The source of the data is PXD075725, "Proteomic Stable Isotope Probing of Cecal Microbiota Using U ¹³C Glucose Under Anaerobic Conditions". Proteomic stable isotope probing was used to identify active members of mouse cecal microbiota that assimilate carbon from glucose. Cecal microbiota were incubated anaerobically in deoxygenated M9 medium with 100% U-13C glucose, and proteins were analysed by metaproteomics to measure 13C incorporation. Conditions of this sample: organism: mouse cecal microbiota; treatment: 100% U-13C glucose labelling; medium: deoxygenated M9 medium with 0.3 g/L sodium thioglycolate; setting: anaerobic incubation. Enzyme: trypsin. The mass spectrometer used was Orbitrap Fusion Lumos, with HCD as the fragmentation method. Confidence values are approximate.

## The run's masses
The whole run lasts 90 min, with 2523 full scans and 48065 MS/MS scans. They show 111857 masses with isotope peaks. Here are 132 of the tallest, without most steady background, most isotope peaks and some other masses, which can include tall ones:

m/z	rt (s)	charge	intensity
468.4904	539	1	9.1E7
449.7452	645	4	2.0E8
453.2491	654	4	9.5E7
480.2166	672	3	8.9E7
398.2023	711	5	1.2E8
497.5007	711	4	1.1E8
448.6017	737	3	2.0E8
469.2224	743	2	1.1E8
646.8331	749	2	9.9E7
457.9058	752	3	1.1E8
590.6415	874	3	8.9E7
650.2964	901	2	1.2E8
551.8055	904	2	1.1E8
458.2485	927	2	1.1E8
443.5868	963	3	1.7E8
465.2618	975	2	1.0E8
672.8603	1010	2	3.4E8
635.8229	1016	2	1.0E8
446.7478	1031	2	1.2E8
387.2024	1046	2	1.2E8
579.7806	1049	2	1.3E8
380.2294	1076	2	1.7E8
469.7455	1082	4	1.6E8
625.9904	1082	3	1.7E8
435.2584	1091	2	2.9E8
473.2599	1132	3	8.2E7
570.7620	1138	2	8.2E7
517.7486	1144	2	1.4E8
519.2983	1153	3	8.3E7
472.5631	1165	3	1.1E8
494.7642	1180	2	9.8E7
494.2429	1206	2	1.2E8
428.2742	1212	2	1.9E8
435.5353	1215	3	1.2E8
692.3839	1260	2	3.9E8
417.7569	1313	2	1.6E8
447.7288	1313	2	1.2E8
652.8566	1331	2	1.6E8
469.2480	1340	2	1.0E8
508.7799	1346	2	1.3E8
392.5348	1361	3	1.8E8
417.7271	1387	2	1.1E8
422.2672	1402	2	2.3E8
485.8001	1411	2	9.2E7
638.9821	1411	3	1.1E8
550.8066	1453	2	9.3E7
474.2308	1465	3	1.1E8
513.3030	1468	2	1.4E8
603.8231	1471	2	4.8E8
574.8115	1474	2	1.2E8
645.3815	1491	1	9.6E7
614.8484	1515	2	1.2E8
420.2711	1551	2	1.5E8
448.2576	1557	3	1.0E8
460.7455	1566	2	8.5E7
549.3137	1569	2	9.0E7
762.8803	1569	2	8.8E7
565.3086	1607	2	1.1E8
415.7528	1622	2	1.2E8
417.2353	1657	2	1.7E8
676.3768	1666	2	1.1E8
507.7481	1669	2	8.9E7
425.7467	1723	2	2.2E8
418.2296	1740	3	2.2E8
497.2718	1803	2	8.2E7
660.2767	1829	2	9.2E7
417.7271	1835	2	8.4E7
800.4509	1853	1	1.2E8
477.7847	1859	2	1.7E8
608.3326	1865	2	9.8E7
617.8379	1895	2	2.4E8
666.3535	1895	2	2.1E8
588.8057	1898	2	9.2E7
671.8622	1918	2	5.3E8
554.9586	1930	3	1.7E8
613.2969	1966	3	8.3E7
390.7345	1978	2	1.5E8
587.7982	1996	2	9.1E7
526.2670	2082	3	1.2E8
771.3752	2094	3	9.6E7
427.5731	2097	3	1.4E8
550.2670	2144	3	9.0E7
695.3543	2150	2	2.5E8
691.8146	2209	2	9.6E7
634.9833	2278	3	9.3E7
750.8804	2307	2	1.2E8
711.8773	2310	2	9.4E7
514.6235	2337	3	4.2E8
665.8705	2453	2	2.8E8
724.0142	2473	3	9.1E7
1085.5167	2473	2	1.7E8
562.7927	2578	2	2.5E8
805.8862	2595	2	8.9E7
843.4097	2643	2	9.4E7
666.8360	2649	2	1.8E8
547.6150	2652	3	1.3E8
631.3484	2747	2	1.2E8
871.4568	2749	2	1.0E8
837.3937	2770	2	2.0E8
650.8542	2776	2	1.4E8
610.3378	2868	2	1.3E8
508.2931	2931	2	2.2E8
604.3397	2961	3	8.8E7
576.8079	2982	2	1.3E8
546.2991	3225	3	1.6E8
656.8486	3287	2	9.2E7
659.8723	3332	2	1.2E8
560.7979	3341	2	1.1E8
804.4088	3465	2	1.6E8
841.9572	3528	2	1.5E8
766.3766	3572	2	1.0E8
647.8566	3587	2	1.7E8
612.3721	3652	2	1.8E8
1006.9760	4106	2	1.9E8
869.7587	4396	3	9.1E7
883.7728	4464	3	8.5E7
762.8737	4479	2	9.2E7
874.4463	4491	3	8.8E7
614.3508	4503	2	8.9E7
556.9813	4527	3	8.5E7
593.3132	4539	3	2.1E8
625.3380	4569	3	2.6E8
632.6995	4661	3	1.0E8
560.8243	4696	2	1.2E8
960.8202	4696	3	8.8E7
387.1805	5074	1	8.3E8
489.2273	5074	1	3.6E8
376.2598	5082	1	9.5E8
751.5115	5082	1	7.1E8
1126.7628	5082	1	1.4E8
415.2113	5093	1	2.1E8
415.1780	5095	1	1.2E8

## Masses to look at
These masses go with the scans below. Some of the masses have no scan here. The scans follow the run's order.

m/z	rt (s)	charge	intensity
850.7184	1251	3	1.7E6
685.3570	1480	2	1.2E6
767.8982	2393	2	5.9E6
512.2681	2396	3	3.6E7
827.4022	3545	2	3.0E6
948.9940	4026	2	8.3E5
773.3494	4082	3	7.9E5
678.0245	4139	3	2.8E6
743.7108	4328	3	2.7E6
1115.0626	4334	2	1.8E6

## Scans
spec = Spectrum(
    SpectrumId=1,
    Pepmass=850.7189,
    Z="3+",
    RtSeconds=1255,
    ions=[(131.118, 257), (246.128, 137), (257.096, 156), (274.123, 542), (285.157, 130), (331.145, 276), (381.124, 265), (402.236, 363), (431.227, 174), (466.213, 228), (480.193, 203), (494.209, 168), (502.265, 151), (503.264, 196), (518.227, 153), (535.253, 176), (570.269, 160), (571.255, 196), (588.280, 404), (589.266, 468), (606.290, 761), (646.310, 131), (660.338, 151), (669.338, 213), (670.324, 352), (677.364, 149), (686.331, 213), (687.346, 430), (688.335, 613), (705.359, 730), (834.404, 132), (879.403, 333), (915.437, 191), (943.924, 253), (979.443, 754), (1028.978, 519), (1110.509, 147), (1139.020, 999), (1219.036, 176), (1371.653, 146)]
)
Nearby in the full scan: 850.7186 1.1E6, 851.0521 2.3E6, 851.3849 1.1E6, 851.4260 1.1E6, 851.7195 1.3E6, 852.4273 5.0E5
Peptide: IC[+57.0215]GYVAEGEEAPAKC[+57.0215]PQC[+57.0215]GAPASK
Estimated probability: 90%
Ion assignments: 402.236 y4, 915.437 y9, 1371.653 y13, 686.331 y13++, 879.403 y17++, 943.924 y18++, 979.443 y19++, 1028.978 y20++, 1110.509 y21++, 1139.020 y22++, 1219.036 y23++, 274.123 b2, 331.145 b3, 494.209 b4, 246.128 a2, 466.213 a4, 381.124 internal-C[+57.0215]GY, 480.193 internal-C[+57.0215]GYV

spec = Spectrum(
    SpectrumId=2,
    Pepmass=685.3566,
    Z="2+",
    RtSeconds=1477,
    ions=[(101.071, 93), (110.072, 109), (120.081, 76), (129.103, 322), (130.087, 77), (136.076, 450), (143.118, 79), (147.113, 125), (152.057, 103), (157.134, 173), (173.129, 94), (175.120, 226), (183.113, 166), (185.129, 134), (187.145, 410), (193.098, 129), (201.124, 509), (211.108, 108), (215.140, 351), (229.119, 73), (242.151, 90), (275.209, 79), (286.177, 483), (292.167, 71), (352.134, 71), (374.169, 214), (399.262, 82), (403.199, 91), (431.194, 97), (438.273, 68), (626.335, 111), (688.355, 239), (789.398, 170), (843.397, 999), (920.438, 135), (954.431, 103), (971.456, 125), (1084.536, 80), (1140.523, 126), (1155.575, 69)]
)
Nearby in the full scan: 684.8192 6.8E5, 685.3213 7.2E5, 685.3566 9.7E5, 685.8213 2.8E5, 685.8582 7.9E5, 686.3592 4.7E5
Peptide: TLALQPNEVNDR
Estimated probability: 90%
Ion assignments: 175.120 y1, 843.397 y7, 971.456 y8, 1084.536 y9, 1155.575 y10, 215.140 b2, 286.177 b3, 399.262 b4, 954.431 y8-NH3, 187.145 a2, 157.134 internal-LA-CO, 185.129 internal-LA, 201.124 internal-EV-CO, 211.108 internal-EV-H2O, 229.119 internal-EV, 242.151 internal-LQ, 101.071 immonium Q

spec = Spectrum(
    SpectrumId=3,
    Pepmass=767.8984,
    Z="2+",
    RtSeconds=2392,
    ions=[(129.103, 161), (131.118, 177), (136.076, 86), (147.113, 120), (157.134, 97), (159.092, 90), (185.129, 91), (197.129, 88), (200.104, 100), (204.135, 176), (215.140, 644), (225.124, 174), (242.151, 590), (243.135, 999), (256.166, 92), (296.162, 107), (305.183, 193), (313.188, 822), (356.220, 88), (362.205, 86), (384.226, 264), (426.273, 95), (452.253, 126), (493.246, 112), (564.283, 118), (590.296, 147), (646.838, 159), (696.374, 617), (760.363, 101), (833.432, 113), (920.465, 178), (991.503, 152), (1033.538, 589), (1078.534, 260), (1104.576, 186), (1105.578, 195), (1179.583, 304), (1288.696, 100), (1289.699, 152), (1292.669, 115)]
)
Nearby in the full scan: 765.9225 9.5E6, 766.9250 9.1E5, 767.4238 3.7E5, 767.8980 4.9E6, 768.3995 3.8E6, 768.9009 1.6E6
Peptide: LEITSASHPFFTGK
Estimated probability: 99%
Ion assignments: 147.113 y1, 204.135 y2, 305.183 y3, 452.253 y4, 696.374 y6, 833.432 y7, 920.465 y8, 991.503 y9, 1078.534 y10, 1179.583 y11, 590.296 y11++, 1292.669 y12, 646.838 y12++, 243.135 b2, 356.220 b3, 129.103 y1-H2O, 225.124 b2-H2O, 215.140 a2, 493.246 internal-PFFT

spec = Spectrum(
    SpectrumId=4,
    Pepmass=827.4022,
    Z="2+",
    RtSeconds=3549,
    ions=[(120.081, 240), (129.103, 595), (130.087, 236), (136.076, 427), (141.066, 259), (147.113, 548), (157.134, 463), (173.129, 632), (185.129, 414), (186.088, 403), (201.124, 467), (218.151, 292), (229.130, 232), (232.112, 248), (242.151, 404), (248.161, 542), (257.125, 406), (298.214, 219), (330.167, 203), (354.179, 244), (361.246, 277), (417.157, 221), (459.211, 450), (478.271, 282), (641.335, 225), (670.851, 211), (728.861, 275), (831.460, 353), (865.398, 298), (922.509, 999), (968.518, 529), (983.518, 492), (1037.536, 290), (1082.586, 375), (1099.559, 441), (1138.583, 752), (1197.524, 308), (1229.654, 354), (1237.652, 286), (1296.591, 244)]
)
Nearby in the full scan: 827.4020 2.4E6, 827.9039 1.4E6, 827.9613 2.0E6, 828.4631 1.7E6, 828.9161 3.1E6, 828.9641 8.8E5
Peptide: GGAAC[+57.0215]VTDPALYSMLK
Estimated probability: 99%
Ion assignments: 147.113 y1, 478.271 y4, 641.335 y5, 922.509 y8, 1037.536 y9, 1138.583 y10, 1237.652 y11, 186.088 b3, 257.125 b4, 417.157 b5, 129.103 y1-H2O, 130.087 y1-NH3, 229.130 a4, 136.076 immonium Y
Likely co-fragmented peptide: ALLQFVTEHEIGVAK, charge 2, m/z 827.96; its peaks: 185.129 b2, 218.151 y2, 298.214 b3, 983.518 y9, 1082.586 y10, 1229.654 y11

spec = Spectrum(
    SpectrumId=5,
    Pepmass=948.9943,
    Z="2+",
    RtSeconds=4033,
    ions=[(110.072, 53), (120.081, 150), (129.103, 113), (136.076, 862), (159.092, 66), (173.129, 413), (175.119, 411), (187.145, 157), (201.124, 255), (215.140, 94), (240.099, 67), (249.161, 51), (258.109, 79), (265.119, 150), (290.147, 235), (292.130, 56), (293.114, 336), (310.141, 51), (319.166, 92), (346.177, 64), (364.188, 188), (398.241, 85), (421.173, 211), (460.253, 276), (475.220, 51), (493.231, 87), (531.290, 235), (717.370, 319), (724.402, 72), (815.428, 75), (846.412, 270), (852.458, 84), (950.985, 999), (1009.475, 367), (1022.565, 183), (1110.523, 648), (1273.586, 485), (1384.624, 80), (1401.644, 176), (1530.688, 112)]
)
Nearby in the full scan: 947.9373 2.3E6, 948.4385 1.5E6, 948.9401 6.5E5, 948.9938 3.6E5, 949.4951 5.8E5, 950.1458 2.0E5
Peptide: TLFNGDNLGLQTYSVVR
Estimated probability: 90%
Ion assignments: 175.119 y1, 724.402 y6, 852.458 y7, 1022.565 y9, 215.140 b2, 187.145 a2, 398.241 internal-NLGL, 120.081 immonium F, 136.076 immonium Y
Likely co-fragmented peptide: SLYEQYTYEWAGIDR, charge 2, m/z 947.44; its peaks: 201.124 b2, 290.147 y2, 364.188 b3, 460.253 y4, 493.231 b4, 531.290 y5, 717.370 y6, 846.412 y7, 1009.475 y8, 1110.523 y9, 1273.586 y10, 1401.644 y11, 1530.688 y12

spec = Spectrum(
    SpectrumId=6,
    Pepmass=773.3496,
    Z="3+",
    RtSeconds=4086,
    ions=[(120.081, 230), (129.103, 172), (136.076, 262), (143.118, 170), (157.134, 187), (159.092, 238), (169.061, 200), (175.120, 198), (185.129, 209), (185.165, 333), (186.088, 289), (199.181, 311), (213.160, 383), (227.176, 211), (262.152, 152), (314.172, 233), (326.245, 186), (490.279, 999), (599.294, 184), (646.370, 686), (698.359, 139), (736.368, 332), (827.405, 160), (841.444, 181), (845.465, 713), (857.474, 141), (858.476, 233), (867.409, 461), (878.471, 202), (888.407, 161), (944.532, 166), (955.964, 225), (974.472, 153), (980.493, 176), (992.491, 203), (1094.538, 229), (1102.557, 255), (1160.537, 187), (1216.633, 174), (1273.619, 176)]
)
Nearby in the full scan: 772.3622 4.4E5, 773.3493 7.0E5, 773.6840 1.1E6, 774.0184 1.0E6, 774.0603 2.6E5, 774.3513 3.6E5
Peptide: GQEEVC[+57.0215]DNILDAFEVTGEHR
Estimated probability: 90%
Ion assignments: 175.120 y1, 599.294 y5, 698.359 y6, 827.405 y7, 974.472 y8, 1160.537 y10, 1273.619 y11, 888.407 y15++, 186.088 b2, 169.061 b2-NH3, 120.081 immonium F

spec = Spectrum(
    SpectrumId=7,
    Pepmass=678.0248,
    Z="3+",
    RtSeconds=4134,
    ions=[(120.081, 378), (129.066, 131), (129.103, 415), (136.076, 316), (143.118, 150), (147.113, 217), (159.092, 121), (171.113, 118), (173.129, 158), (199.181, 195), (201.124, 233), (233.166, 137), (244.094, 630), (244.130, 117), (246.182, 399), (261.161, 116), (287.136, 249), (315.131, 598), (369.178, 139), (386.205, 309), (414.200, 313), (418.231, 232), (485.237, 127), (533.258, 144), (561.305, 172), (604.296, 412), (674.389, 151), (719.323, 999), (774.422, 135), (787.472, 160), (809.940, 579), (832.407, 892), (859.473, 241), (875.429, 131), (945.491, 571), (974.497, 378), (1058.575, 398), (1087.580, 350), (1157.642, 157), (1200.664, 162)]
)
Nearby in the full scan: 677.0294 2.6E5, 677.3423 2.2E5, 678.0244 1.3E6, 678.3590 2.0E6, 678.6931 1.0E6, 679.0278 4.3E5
Peptide: AGDAVAFDKVLLLDADGDVK
Estimated probability: 99%
Ion assignments: 147.113 y1, 246.182 y2, 418.231 y4, 533.258 y5, 604.296 y6, 719.323 y7, 832.407 y8, 945.491 y9, 1058.575 y10, 1157.642 y11, 774.422 y14++, 809.940 y15++, 859.473 y16++, 129.066 b2, 244.094 b3, 315.131 b4, 414.200 b5, 485.237 b6, 875.429 b9, 974.497 b10, 1087.580 b11, 1200.664 b12, 129.103 y1-H2O, 287.136 a4, 386.205 a5, 143.118 internal-AV-CO, 171.113 internal-AV, 244.130 internal-DK, 120.081 immonium F

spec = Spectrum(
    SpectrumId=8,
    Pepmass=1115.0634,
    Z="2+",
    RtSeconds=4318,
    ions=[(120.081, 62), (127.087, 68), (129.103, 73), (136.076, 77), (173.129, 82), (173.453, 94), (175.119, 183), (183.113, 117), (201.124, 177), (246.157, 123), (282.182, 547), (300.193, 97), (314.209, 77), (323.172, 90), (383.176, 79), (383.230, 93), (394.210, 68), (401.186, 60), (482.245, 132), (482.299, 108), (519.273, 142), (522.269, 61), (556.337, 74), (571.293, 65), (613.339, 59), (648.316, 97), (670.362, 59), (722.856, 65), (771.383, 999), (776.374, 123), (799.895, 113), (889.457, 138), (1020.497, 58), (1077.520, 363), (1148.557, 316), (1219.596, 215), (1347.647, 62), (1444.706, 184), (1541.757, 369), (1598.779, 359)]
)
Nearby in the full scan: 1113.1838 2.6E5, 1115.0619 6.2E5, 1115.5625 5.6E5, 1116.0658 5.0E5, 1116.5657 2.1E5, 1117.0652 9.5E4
Peptide: VTVLSMGPPQAAGMLQEC[+57.0215]IAR
Estimated probability: 99%
Ion assignments: 175.119 y1, 246.157 y2, 519.273 y4, 648.316 y5, 776.374 y6, 889.457 y7, 1020.497 y8, 1077.520 y9, 1148.557 y10, 1219.596 y11, 1347.647 y12, 1444.706 y13, 722.856 y13++, 1541.757 y14, 771.383 y14++, 1598.779 y15, 799.895 y15++, 201.124 b2, 300.193 b3, 183.113 b2-H2O, 282.182 b3-H2O, 482.299 b5-H2O, 613.339 b6-H2O, 670.362 b7-H2O, 173.129 a2, 314.209 internal-TVL, 323.172 internal-PPQ, 383.176 internal-MGPP, 394.210 internal-PPQA, 522.269 internal-PPQAAG

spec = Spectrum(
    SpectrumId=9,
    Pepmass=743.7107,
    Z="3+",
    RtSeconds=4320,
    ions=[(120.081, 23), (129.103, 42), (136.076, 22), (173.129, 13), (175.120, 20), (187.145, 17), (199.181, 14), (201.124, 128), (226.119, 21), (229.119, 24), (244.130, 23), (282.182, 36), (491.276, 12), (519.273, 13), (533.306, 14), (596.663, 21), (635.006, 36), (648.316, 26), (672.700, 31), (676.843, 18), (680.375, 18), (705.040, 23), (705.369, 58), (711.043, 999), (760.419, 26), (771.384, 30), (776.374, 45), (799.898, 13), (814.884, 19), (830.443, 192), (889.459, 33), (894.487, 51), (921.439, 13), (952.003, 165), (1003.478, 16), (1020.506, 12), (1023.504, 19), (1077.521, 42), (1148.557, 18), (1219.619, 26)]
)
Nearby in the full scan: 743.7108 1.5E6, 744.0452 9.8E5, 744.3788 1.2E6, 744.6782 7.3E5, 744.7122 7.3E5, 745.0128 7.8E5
The same neutral mass as scan 8, at another charge and at about the same time. Shared peaks include that scan's y5, y6, y7, y8, y9, y10, y14++ and y15++.
Peptide: VTVLSMGPPQAAGMLQEC[+57.0215]IAR
Estimated probability: 99%
Ion assignments: 175.120 y1, 519.273 y4, 648.316 y5, 776.374 y6, 889.459 y7, 1020.506 y8, 1077.521 y9, 1148.557 y10, 771.384 y14++, 799.898 y15++, 201.124 b2, 1003.478 y8-NH3, 282.182 b3-H2O, 173.129 a2

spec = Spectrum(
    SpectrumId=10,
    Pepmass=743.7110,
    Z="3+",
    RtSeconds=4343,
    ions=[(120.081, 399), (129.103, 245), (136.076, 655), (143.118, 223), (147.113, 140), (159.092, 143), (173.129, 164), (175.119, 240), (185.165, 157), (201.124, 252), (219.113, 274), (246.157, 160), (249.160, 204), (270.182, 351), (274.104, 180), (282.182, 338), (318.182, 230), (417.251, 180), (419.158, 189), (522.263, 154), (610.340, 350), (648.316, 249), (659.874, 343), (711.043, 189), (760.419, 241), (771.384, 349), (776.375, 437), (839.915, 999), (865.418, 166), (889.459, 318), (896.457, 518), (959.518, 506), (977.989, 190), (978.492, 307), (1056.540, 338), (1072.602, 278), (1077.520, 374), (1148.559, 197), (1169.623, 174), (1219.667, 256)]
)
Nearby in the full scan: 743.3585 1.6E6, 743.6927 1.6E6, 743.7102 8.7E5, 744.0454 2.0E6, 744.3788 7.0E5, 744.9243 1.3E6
The same precursor as scan 9 and at about the same time. Recurring here: that scan's b2, y1, y5, y6, y7, y9, y10 and y14++.
Peptide: VTVLSMGPPQAAGMLQEC[+57.0215]IAR
Estimated probability: 99%
Ion assignments: 175.119 y1, 246.157 y2, 648.316 y5, 776.375 y6, 889.459 y7, 1077.520 y9, 1148.559 y10, 771.384 y14++, 865.418 y16++, 201.124 b2, 282.182 b3-H2O, 173.129 a2

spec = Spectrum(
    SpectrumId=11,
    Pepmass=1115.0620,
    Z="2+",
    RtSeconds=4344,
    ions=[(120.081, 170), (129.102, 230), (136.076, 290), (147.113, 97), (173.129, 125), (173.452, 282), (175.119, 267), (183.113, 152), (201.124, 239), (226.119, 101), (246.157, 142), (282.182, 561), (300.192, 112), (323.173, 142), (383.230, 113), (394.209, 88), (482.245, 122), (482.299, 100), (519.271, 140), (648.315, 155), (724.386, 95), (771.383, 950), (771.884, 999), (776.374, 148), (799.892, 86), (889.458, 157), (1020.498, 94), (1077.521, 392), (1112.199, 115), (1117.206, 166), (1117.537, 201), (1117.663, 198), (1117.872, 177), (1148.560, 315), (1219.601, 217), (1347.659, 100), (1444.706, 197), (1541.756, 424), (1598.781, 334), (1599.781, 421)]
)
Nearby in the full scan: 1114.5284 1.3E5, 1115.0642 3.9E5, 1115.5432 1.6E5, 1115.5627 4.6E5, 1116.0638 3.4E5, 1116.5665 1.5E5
The same neutral mass as scan 9, in a different charge state and at about the same time. Recurring here: scan 9's y5, y6, y7, y8, y9, y10, y14++ and y15++.
Peptide: VTVLSMGPPQAAGMLQEC[+57.0215]IAR
Estimated probability: 99%
Ion assignments: 175.119 y1, 246.157 y2, 519.271 y4, 648.315 y5, 776.374 y6, 889.458 y7, 1020.498 y8, 1077.521 y9, 1148.560 y10, 1219.601 y11, 1347.659 y12, 1444.706 y13, 1541.756 y14, 771.383 y14++, 1598.781 y15, 799.892 y15++, 201.124 b2, 300.192 b3, 183.113 b2-H2O, 282.182 b3-H2O, 482.299 b5-H2O, 173.129 a2, 226.119 internal-PQ, 323.173 internal-PPQ, 394.209 internal-PPQA, 771.884 y14++ isotope, 1599.781 y15 isotope

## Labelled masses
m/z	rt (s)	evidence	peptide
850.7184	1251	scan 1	IC[+57.0215]GYVAEGEEAPAKC[+57.0215]PQC[+57.0215]GAPASK
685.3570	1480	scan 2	TLALQPNEVNDR
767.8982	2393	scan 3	LEITSASHPFFTGK
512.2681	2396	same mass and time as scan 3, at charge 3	LEITSASHPFFTGK
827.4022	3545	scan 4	GGAAC[+57.0215]VTDPALYSMLK
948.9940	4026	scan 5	TLFNGDNLGLQTYSVVR
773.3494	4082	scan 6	GQEEVC[+57.0215]DNILDAFEVTGEHR
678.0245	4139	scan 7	AGDAVAFDKVLLLDADGDVK
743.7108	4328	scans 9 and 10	VTVLSMGPPQAAGMLQEC[+57.0215]IAR
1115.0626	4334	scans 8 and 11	VTVLSMGPPQAAGMLQEC[+57.0215]IAR